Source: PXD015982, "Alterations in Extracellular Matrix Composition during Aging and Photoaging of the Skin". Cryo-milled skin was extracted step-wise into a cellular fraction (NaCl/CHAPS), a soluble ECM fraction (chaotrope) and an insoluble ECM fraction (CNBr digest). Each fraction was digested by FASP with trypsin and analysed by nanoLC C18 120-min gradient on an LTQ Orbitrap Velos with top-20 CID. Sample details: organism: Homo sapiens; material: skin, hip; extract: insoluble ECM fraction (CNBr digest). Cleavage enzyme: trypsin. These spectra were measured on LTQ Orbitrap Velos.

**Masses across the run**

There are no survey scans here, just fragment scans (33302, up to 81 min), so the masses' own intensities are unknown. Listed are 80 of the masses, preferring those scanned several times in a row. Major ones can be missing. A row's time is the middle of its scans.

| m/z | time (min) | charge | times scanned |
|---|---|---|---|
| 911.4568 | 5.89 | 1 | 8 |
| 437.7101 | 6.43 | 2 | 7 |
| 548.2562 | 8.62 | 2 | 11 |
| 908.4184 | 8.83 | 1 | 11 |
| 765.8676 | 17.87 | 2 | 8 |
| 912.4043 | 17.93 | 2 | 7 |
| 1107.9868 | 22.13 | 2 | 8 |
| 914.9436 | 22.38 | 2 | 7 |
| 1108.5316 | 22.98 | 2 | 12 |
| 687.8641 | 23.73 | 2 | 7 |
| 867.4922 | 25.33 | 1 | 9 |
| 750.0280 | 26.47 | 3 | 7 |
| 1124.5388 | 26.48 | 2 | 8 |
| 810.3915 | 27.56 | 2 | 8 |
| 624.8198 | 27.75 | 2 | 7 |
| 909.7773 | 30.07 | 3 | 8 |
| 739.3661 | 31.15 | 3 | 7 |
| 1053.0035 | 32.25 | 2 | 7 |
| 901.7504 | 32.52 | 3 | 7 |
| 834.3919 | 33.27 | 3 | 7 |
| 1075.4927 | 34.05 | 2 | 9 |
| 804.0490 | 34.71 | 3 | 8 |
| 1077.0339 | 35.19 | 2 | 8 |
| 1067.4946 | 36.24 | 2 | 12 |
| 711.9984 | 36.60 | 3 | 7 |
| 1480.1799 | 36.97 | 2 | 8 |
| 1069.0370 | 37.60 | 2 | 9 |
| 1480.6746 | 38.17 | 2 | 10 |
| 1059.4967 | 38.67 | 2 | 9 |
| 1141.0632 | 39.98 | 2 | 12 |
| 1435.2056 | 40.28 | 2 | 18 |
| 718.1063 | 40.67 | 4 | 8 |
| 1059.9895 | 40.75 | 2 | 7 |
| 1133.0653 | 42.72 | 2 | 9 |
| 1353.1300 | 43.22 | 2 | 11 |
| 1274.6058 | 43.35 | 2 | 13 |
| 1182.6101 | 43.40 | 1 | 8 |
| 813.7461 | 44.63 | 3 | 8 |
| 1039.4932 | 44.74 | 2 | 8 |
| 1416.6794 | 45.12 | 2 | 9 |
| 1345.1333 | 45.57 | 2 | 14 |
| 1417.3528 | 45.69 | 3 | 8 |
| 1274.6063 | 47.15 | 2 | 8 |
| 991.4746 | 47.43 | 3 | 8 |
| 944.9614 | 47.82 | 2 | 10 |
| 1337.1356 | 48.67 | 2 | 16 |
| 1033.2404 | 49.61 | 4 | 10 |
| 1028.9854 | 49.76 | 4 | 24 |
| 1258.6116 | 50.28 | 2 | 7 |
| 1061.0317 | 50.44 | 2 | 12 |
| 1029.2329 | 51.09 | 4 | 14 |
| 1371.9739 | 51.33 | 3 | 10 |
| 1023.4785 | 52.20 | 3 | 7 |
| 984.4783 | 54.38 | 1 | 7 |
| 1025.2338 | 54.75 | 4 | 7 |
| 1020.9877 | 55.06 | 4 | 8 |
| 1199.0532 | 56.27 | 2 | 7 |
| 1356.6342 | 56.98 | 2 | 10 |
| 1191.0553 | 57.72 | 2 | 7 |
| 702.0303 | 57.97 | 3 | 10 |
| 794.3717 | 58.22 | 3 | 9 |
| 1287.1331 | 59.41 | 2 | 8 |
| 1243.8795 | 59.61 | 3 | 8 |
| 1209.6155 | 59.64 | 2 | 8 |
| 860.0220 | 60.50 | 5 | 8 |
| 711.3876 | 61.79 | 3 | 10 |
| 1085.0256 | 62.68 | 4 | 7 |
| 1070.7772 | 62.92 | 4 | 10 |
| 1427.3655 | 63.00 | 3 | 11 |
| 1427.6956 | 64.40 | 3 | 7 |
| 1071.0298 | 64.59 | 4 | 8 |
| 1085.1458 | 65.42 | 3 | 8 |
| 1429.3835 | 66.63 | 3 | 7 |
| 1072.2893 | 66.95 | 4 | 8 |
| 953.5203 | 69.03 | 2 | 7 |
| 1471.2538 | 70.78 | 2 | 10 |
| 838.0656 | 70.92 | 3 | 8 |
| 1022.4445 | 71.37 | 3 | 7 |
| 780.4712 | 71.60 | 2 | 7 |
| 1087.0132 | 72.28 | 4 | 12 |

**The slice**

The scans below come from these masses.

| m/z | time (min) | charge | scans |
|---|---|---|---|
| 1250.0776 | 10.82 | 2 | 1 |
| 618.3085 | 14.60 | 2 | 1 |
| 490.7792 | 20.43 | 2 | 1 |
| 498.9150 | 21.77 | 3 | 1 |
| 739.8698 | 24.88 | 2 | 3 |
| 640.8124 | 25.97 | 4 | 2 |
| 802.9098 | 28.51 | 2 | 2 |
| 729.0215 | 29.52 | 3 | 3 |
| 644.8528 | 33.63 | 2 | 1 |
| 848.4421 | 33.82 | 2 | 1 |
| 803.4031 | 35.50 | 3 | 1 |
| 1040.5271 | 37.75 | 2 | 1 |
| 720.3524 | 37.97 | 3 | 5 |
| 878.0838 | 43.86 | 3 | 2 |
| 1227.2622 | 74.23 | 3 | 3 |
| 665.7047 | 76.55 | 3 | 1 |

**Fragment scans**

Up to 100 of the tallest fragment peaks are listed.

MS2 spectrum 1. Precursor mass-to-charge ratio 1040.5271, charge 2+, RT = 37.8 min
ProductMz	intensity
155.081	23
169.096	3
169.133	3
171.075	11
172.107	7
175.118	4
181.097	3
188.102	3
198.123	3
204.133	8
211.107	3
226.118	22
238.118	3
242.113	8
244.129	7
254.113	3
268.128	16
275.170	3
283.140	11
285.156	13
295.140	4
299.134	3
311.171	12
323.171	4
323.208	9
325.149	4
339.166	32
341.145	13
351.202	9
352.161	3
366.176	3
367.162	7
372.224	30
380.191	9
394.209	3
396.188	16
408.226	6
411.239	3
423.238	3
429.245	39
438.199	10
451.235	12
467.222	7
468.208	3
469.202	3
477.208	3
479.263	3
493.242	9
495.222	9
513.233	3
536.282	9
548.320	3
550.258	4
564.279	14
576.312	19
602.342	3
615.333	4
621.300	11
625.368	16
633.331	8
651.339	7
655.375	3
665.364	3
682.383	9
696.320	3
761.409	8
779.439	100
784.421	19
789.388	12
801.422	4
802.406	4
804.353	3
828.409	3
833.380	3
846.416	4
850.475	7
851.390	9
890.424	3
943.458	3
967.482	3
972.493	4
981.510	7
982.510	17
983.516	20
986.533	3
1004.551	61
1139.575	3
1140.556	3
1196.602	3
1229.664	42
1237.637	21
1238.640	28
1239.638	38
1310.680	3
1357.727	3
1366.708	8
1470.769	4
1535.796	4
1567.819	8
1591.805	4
Suggested sequence: ETGPSGPPGAPGAPGAPGPVGPAGK
Estimated confidence: 0.90
Peak labels: y2 = 204.133, y3 = 275.170, y4 = 372.224, y5 = 429.245, y7 = 625.368, y8 = 682.383, y9 = 779.439, y10 = 850.475, y12 = 1004.551, y15 = 1229.664, y15²⁺ = 615.333, y17 = 1357.727, b10 = 851.390, y8-NH3 = 665.364, y20-NH3 = 1591.805, y24-NH3²⁺ = 967.482, b4-H2O = 367.162, b10-H2O = 833.380, internal PGA = 226.118, internal GPS = 242.113, internal GAPG = 283.140, internal GPSG = 299.134, internal GPVG = 311.171, internal PPGA = 323.171, internal PSGP = 339.166, internal PGPV = 351.202, internal PGAPG = 380.191, internal PGPVG = 408.226, internal PVGPAG = 479.263, internal PSGPPG = 493.242

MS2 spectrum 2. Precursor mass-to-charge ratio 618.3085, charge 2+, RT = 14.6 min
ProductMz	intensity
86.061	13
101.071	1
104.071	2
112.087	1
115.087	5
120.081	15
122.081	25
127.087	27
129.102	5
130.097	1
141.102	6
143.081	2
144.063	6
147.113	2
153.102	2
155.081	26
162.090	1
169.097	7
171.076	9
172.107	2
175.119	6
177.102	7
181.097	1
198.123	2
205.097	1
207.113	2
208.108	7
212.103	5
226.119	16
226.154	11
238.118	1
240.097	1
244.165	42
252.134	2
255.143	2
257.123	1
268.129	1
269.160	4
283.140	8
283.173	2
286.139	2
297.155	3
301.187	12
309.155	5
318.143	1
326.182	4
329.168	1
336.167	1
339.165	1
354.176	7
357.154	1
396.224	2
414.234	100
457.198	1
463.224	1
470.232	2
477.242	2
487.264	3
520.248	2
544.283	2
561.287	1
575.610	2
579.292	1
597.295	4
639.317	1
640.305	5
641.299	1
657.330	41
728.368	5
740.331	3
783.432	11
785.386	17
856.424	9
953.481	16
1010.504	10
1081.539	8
Suggested sequence: GPAGPGGPP[Oxidation]GKDGR
Estimated confidence: 0.35
Alternatives: other (prob. 0.65)
Peak labels: y1 = 175.119, y9 = 856.424, y10 = 953.481, y10²⁺ = 477.242, y11 = 1010.504, y12 = 1081.539, b2 = 155.081, b3 = 226.119, b4 = 283.140, b3-H2O = 208.108, a2 = 127.087, a3 = 198.123, a4 = 255.143, internal GPG = 212.103, internal GPP[Oxidation] = 268.129, internal PGGP = 309.155, internal PP[Oxidation]GK = 396.224, R-NH3 immonium = 112.087

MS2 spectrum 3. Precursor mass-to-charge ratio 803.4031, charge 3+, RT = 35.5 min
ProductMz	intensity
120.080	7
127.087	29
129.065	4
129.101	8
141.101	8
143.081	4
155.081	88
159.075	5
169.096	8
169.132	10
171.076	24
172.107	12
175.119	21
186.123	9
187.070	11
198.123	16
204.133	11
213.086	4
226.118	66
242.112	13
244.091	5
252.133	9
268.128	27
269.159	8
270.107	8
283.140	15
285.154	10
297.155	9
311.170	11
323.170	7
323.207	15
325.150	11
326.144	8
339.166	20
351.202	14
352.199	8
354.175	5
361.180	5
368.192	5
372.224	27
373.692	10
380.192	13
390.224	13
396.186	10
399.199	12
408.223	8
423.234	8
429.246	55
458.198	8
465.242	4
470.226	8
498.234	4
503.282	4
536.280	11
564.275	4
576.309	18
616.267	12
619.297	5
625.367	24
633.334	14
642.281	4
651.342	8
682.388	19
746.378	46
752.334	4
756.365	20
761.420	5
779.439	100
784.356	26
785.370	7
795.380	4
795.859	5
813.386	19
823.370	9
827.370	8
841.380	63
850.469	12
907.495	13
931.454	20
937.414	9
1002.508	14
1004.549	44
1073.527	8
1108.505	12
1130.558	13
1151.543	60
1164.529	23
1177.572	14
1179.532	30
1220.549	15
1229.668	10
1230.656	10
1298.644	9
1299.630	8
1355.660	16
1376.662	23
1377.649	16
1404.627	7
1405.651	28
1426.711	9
Relative to scan 1, this peptide measures about 328.15 Da heavier. The peaks in common include scan 1's y4, y5, y7, y8, y9, y10, y12 and y15. Moved by the same mass: that scan's b10 to 1179.532 (b13 here).
Suggested sequence: DRGETGPSGPPGAPGAPGAPGPVGPAGK
Estimated confidence: 0.90
Peak labels: y2 = 204.133, y4 = 372.224, y5 = 429.246, y7 = 625.367, y8 = 682.388, y9 = 779.439, y9²⁺ = 390.224, y10 = 850.469, y11 = 907.495, y12 = 1004.549, y15 = 1229.668, b4 = 458.198, b6 = 616.267, b12 = 1108.505, b13 = 1179.532, y1-H2O = 129.101, y2-H2O = 186.123, a13 = 1151.543, internal PGA = 226.118, internal GPS = 242.112, internal GPP = 252.133, internal GAPG = 283.140, internal APGA = 297.155, internal GPVG = 311.170, internal PPGA = 323.170, internal PSGP = 339.166, internal PGPV = 351.202, internal PGAPG = 380.192, internal PGPVG = 408.223

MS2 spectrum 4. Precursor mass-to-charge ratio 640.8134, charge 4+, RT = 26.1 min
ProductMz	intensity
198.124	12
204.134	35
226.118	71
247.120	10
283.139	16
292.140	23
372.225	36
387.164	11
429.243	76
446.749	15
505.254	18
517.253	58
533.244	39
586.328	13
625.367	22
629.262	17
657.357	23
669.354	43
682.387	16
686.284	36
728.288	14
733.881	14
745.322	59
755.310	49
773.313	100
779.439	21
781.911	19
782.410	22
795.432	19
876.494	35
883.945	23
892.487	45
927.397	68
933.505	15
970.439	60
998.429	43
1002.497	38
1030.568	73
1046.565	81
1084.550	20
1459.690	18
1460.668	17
Suggested sequence: GDRGENGSPGAPGAPGHPGPP[Oxidation]GPVGPAGK
Estimated confidence: 0.35
Alternatives: GDRGENGSPGAPGAP[Oxidation]GHPGPPGPVGPAGK (prob. 0.20); GDRGENGSPGAPGAPGHP[Oxidation]GPPGPVGPAGK (prob. 0.15); other (prob. 0.30)
Peak labels under the best match: y2 = 204.134, y4 = 372.225, y5 = 429.243, y7 = 625.367, y8 = 682.387, y9 = 795.432, y10 = 892.487, y10²⁺ = 446.749, y12 = 1046.565, y15²⁺ = 669.354, y18²⁺ = 781.911, b6 = 629.262, b7 = 686.284, b8 = 773.313, b8²⁺ = 387.164, b10 = 927.397, b11 = 998.429, b8-H2O = 755.310, a8 = 745.322, a11 = 970.439, internal PGA = 226.118, internal GAPG = 283.139, internal PGH = 292.140, internal PGAPGH = 517.253, y18²⁺ M+1 = 782.410

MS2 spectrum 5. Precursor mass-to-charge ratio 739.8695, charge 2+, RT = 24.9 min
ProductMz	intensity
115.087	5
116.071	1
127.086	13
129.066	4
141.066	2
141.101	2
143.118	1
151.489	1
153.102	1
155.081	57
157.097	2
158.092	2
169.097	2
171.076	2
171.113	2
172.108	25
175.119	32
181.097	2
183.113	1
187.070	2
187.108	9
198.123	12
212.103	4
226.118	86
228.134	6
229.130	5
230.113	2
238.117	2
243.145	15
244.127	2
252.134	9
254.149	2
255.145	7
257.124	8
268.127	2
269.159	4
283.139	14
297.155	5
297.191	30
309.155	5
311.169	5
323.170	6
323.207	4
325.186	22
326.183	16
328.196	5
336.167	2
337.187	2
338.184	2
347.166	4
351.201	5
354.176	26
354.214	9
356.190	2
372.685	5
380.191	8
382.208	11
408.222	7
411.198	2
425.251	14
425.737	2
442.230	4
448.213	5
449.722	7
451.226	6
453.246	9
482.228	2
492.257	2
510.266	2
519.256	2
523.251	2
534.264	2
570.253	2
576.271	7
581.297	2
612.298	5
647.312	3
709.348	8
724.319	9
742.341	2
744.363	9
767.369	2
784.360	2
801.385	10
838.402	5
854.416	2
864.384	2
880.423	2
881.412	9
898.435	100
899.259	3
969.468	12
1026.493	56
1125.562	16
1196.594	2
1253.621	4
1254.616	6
Suggested sequence: GAPGAVGAPGPAGATGDR
Estimated confidence: 0.99
Peak labels: y1 = 175.119, y3 = 347.166, y4 = 448.213, y5 = 519.256, y6 = 576.271, y7 = 647.312, y8 = 744.363, y9 = 801.385, y10 = 898.435, y10²⁺ = 449.722, y11 = 969.468, y12 = 1026.493, y13 = 1125.562, y14 = 1196.594, y15 = 1253.621, b2 = 129.066, b3 = 226.118, b4 = 283.139, b5 = 354.176, b6 = 453.246, b7 = 510.266, y1-NH3 = 158.092, y9-NH3 = 784.360, y10-H2O = 880.423, y10-NH3 = 881.412, b5-H2O = 336.167, b7-H2O = 492.257, a3 = 198.123, a4 = 255.145, a5 = 326.183, a6 = 425.251, internal PG-CO = 127.086, internal AP-CO = 141.101, internal AV-CO = 143.118, internal PG = 155.081, internal VG = 157.097, internal AP = 169.097, internal AV = 171.113, internal GAT-H2O = 212.103, internal GAV = 228.134, internal GAT = 230.113, internal PGP = 252.134, internal APGA = 297.155, internal APGP = 323.170, internal PGAV = 325.186, internal PGPAG = 380.191, internal PGAVG = 382.208, internal PGPAGA = 451.226, y15 M+1 = 1254.616

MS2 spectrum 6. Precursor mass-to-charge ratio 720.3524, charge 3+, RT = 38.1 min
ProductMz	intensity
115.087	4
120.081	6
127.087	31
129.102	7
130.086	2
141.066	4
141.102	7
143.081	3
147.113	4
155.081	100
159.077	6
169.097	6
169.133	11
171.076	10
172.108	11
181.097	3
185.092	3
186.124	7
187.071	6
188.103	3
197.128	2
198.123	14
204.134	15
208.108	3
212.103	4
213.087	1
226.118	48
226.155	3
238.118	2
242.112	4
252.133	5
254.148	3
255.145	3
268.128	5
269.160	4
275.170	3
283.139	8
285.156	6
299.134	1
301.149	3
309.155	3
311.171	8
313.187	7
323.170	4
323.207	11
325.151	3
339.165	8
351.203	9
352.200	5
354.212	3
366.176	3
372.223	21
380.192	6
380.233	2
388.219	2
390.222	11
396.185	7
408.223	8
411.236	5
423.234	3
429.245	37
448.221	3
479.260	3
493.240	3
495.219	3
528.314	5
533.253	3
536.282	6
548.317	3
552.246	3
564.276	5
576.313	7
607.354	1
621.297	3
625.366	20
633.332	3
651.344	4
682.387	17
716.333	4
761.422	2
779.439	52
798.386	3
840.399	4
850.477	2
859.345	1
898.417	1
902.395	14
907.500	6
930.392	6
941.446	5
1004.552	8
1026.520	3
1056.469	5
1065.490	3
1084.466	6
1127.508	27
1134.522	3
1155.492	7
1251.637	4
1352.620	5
Compared with scan 1, this peptide measures about 79.00 Da heavier. Shared peaks include that scan's y3, y4, y5, y7, y8, y9, y10 and y12. Moved by the same mass: that scan's b10 to 930.392 (b11 here).
Suggested sequence: GETGPSGPPGAPGAPGAPGPVGPAGK and a sodium ion in place of a proton (+21.982 Da), position not fixed by the fragments
Estimated confidence: 0.90
Peak labels: y1 = 147.113, y2 = 204.134, y3 = 275.170, y4 = 372.223, y5 = 429.245, y6 = 528.314, y7 = 625.366, y7²⁺ = 313.187, y8 = 682.387, y9 = 779.439, y9²⁺ = 390.222, y10 = 850.477, y11 = 907.500, y12 = 1004.552, b11 = 930.392, b13 = 1084.466, b14 = 1155.492, y1-H2O = 129.102, y1-NH3 = 130.086, y2-H2O = 186.124, y4-H2O = 354.212, a11 = 902.395, a13 = 1056.469, a14 = 1127.508, internal PGA = 226.118, internal GPS = 242.112, internal GPP = 252.133, internal GPV = 254.148, internal GAPG = 283.139, internal GPSG = 299.134, internal GPPG = 309.155, internal GPVG = 311.171, internal PPGA = 323.170, internal PSGP = 339.165, internal PGPV = 351.203, internal PGAPG = 380.192, internal PGPVG = 408.223, internal PVGPAG = 479.260, internal PSGPPG = 493.240

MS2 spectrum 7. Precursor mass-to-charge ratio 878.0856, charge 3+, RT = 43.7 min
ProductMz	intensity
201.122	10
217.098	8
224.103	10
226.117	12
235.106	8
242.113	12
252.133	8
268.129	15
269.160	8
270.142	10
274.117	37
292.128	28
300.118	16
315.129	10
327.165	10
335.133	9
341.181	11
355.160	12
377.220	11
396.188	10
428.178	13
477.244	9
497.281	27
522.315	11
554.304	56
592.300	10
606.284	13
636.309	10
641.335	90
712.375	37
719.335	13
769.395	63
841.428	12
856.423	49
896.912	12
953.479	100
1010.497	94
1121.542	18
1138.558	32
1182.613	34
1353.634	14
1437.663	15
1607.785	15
Suggested sequence: GFSGIQ[Deamidated]GPPGAPGSPGEQGPSGASGPAGPR
Estimated confidence: 0.65
Alternatives: GFSGIQGPPGAPGSPGEQGPSGASGPAGPR isolated at M+1 (prob. 0.25)
Peak labels under the best match: y5 = 497.281, y6 = 554.304, y7 = 641.335, y8 = 712.375, y9 = 769.395, y10 = 856.423, y11 = 953.479, y11²⁺ = 477.244, y12 = 1010.497, y13 = 1138.558, b3 = 292.128, y13-NH3 = 1121.542, b3-H2O = 274.117, internal FS-H2O = 217.098, internal PGS-H2O = 224.103, internal PGA = 226.117, internal FS = 235.106, internal PGS = 242.113, internal GPP = 252.133, internal GEQ = 315.129, internal PGSPG = 396.188

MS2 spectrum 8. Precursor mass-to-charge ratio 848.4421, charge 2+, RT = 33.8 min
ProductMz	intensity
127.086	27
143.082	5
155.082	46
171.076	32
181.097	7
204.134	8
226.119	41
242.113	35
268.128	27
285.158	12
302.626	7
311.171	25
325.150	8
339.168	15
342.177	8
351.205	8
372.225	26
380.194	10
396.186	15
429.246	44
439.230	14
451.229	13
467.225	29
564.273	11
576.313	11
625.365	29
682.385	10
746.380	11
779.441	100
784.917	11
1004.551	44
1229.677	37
Compared with scan 1, this peptide measures about 384.17 Da lighter. Recurring here: scan 1's y2, y4, y5, y7, y8, y9, y12 and y15. Moved by the same mass: that scan's b10 to 467.225 (b6 here).
Suggested sequence: SGPPGAPGAPGAPGPVGPAGK
Estimated confidence: 0.99
Peak labels: y2 = 204.134, y4 = 372.225, y5 = 429.246, y7 = 625.365, y8 = 682.385, y9 = 779.441, y12 = 1004.551, y15 = 1229.677, b3 = 242.113, b4 = 339.168, b5 = 396.186, b6 = 467.225, b7 = 564.273, a4 = 311.171, a6 = 439.230, internal GP-CO = 127.086, internal GP = 155.082, internal PGA = 226.119, internal PGPV = 351.205, internal PGAPG = 380.194, internal PGAPGA = 451.229

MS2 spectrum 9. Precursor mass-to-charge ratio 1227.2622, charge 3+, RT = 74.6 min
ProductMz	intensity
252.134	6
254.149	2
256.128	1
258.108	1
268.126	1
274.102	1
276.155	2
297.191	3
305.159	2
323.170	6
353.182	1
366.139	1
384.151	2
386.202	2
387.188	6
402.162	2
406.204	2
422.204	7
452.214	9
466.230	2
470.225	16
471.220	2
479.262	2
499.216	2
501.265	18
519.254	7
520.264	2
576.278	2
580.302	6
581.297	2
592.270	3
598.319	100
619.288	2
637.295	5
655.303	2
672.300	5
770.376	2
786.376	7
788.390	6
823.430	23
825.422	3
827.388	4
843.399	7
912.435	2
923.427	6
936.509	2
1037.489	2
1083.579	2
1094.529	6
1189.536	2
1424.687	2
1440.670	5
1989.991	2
Suggested sequence: unidentified

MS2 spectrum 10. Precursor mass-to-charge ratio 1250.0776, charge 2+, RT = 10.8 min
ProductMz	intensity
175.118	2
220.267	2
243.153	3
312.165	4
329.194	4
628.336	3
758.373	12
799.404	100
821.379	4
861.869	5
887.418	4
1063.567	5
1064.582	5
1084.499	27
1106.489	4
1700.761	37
Suggested sequence: not identified

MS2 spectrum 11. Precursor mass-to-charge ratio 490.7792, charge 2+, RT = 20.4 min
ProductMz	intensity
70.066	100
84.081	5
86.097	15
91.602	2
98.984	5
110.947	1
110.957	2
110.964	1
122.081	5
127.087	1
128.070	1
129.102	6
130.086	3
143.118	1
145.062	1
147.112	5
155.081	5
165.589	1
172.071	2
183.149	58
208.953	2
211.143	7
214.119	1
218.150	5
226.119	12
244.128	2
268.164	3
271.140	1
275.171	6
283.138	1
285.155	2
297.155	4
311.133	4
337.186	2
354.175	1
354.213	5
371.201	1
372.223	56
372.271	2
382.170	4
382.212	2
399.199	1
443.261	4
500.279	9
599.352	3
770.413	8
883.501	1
Suggested sequence: PIGNVGAPGAK
Estimated confidence: 0.99
Peak labels: y1 = 147.112, y2 = 218.150, y3 = 275.171, y4 = 372.223, y5 = 443.261, y6 = 500.279, y7 = 599.352, y9 = 770.413, y10 = 883.501, b2 = 211.143, b3 = 268.164, b4 = 382.212, y1-H2O = 129.102, y1-NH3 = 130.086, y4-H2O = 354.213, a2 = 183.149, internal PG-CO = 127.087, internal PG = 155.081, internal GN = 172.071, internal NV = 214.119, internal GAP = 226.119, internal GNV = 271.140, internal GAPG = 283.138, internal IGN = 285.155, internal APGA = 297.155, P immonium = 70.066, K-NH3 immonium = 84.081, L/I immonium = 86.097

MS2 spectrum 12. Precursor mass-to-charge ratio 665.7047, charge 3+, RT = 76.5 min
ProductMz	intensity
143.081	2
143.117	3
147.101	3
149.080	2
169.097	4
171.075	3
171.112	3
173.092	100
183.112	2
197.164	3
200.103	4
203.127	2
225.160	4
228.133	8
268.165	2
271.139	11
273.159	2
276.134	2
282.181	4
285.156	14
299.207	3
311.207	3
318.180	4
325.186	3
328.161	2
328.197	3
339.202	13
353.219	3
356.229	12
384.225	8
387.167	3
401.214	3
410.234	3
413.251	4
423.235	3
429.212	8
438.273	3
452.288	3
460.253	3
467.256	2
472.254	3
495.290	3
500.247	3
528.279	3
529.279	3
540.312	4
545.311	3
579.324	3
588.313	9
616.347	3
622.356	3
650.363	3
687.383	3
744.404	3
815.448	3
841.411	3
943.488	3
Suggested sequence: AAQFGLVGAAGLGGLGVGGLGVPG
Estimated confidence: 0.90
Peak labels: y2 = 173.092, b2 = 143.081, b3 = 271.139, b6 = 588.313, b7 = 687.383, b8 = 744.404, b9 = 815.448, b11 = 943.488, internal GL-CO = 143.117, internal GL = 171.112, internal AQ = 200.103, internal VGA = 228.133, internal QF = 276.134, internal GLGG = 285.156, internal FGL = 318.180

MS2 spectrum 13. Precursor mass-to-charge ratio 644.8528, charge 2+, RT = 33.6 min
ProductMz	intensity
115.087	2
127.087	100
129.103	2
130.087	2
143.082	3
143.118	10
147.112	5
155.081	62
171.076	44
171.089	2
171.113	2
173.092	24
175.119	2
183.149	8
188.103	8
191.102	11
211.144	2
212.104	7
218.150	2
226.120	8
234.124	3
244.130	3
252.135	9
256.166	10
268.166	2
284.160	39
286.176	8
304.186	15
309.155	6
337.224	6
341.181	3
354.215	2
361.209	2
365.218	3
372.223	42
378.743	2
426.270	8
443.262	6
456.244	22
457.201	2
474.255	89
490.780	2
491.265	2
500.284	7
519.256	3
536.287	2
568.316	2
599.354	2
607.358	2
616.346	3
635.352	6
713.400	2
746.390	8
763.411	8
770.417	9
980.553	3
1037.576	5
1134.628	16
Compared with scan 11, this peptide measures about 308.15 Da heavier. Shared peaks include scan 11's y1, y2, y4, y5, y6, y7 and y9.
Suggested sequence: GPPGPIGNVGAPGAK
Estimated confidence: 0.99
Peak labels: y1 = 147.112, y2 = 218.150, y4 = 372.223, y5 = 443.262, y6 = 500.284, y7 = 599.354, y8 = 713.400, y9 = 770.417, y11 = 980.553, y11²⁺ = 490.780, y12 = 1037.576, y13 = 1134.628, y14²⁺ = 616.346, b2 = 155.081, b3 = 252.135, b4 = 309.155, y1-H2O = 129.103, y1-NH3 = 130.087, y4-H2O = 354.215, b3-H2O = 234.124, a2 = 127.087, internal IG-CO = 143.118, internal IG = 171.113, internal PI-CO = 183.149, internal PI = 211.144, internal GAP = 226.120, internal GPI = 268.166, internal PGPI = 365.218, internal PGPIGN = 536.287

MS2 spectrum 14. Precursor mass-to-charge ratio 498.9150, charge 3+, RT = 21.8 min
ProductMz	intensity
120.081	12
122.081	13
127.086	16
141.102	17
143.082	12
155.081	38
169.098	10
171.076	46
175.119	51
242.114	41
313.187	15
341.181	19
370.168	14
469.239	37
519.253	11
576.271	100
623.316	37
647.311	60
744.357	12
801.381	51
Relative to scan 5, this peptide measures about 16.00 Da heavier. Shared peaks include that scan's y1, y5, y6, y7, y8 and y9. Moved by the same mass: scan 5's b3 to 242.114, b5 to 370.168, b6 to 469.239.
Suggested sequence: GAP[Oxidation]GAVGAPGPAGATGDR
Estimated confidence: 0.65
Alternatives: other (prob. 0.35)
Peak labels: y1 = 175.119, y5 = 519.253, y6 = 576.271, y7 = 647.311, y8 = 744.357, y9 = 801.381, b3 = 242.114, b5 = 370.168, b6 = 469.239, internal PG-CO = 127.086, internal AP-CO = 141.102, internal P[Oxidation]G-CO = 143.082, internal PG = 155.081, internal AP = 169.098, internal P[Oxidation]G = 171.076, internal P[Oxidation]GAV = 341.181

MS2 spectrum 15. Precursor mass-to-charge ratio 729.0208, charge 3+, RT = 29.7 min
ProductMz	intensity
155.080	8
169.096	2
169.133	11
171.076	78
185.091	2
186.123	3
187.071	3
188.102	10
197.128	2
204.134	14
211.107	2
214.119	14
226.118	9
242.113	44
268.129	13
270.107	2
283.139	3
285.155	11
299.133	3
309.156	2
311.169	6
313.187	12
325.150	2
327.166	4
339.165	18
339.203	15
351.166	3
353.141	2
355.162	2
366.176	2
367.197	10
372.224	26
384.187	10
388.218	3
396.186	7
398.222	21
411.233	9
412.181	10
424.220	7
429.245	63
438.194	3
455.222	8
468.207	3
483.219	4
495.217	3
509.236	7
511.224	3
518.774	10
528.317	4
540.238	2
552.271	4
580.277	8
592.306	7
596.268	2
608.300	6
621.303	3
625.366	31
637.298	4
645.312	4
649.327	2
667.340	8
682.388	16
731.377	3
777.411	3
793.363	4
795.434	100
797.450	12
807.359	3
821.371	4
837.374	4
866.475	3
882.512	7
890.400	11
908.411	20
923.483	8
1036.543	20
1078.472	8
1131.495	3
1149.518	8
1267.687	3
Against scan 6, the neutral mass is about 26.01 Da heavier. The peaks in common include scan 6's y2, y4, y5, y6, y7, y7²⁺ and y8.
Suggested sequence: GETGPSGPPGAP[Oxidation]GAP[Oxidation]GAP[Oxidation]GPVGPAGK
Estimated confidence: 0.70
Alternatives: other (prob. 0.30)
Peak labels: y2 = 204.134, y4 = 372.224, y5 = 429.245, y6 = 528.317, y7 = 625.366, y7²⁺ = 313.187, y8 = 682.388, y9 = 795.434, y9²⁺ = 398.222, y10 = 866.475, y12 = 1036.543, y12²⁺ = 518.774, b2 = 187.071, b10 = 837.374, b11 = 908.411, b13 = 1078.472, b14 = 1149.518, y2-H2O = 186.123, b3-H2O = 270.107, b11-H2O = 890.400, internal GP = 155.080, internal PA = 169.096, internal PV-CO = 169.133, internal P[Oxidation]G = 171.076, internal PS = 185.091, internal PV = 197.128, internal PGA = 226.118, internal GPS = 242.113, internal P[Oxidation]GP = 268.129, internal GPAG = 283.139, internal GPSG = 299.133, internal GPPG = 309.156, internal GPVG = 311.169, internal PSGP = 339.165, internal P[Oxidation]GAP[Oxidation] = 355.162, internal P[Oxidation]GPV = 367.197, internal PGAP[Oxidation]G = 396.186, internal P[Oxidation]GAP[Oxidation]G = 412.181, internal P[Oxidation]GPVG = 424.220, internal P[Oxidation]GAP[Oxidation]GA = 483.219, internal P[Oxidation]GAP[Oxidation]GP = 509.236

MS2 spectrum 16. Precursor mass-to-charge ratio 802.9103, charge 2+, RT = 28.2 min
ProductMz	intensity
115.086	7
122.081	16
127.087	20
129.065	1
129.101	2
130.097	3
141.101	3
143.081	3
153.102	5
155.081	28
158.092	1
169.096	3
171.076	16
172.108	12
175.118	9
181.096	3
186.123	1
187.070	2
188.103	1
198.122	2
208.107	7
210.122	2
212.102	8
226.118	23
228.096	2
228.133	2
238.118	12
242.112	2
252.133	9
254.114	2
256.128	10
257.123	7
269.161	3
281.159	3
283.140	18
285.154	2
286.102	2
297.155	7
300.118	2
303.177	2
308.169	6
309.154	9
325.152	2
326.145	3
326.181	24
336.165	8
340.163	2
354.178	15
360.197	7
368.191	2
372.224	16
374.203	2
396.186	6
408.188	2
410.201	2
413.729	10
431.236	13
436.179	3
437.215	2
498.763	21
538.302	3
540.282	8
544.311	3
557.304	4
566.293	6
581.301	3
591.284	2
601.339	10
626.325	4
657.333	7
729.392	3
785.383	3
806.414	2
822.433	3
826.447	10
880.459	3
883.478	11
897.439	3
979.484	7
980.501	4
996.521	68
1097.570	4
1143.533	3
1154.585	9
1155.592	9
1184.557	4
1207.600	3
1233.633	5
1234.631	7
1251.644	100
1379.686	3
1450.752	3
Suggested sequence: GPAGAPGTPGPQGISGQR
Estimated confidence: 0.99
Peak labels: y1 = 175.118, y2 = 303.177, y3 = 360.197, y10 = 996.521, y10²⁺ = 498.763, y11 = 1097.570, y12 = 1154.585, y13 = 1251.644, y13²⁺ = 626.325, b2 = 155.081, b3 = 226.118, b4 = 283.140, b5 = 354.178, y1-NH3 = 158.092, y11-H2O²⁺ = 540.282, y13-H2O = 1233.633, b3-H2O = 208.107, b5-H2O = 336.165, b8-H2O = 591.284, a2 = 127.087, a3 = 198.122, a5 = 326.181, internal AG = 129.065, internal PA-CO = 141.101, internal PA = 169.096, internal PGT-H2O = 238.118, internal PGP = 252.133, internal PGT = 256.128, internal PAGA = 297.155, internal GPQG = 340.163, internal PGTPG = 410.201, internal PGPQG = 437.215, y12 M+1 = 1155.592, y13-H2O M+1 = 1234.631

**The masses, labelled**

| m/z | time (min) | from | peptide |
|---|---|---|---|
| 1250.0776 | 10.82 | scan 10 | not assigned |
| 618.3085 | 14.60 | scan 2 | GPAGPGGPP[Oxidation]GKDGR (only a guess) |
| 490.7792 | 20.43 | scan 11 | PIGNVGAPGAK |
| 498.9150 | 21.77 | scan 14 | GAP[Oxidation]GAVGAPGPAGATGDR (uncertain) |
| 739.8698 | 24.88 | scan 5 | GAPGAVGAPGPAGATGDR |
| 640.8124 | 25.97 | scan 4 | GDRGENGSPGAPGAPGHPGPP[Oxidation]GPVGPAGK (only a guess) |
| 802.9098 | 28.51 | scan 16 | GPAGAPGTPGPQGISGQR |
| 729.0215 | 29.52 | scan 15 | GETGPSGPPGAP[Oxidation]GAP[Oxidation]GAP[Oxidation]GPVGPAGK (uncertain) |
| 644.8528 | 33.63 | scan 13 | GPPGPIGNVGAPGAK |
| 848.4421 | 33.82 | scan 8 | SGPPGAPGAPGAPGPVGPAGK |
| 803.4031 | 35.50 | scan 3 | DRGETGPSGPPGAPGAPGAPGPVGPAGK |
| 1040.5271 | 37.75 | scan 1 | ETGPSGPPGAPGAPGAPGPVGPAGK |
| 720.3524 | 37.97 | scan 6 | GETGPSGPPGAPGAPGAPGPVGPAGK, carrying a sodium ion in place of a proton (+21.982 Da) at an undetermined site |
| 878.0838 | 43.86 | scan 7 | GFSGIQ[Deamidated]GPPGAPGSPGEQGPSGASGPAGPR (uncertain) |
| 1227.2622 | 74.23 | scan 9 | not assigned |
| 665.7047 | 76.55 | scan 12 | AAQFGLVGAAGLGGLGVGGLGVPG |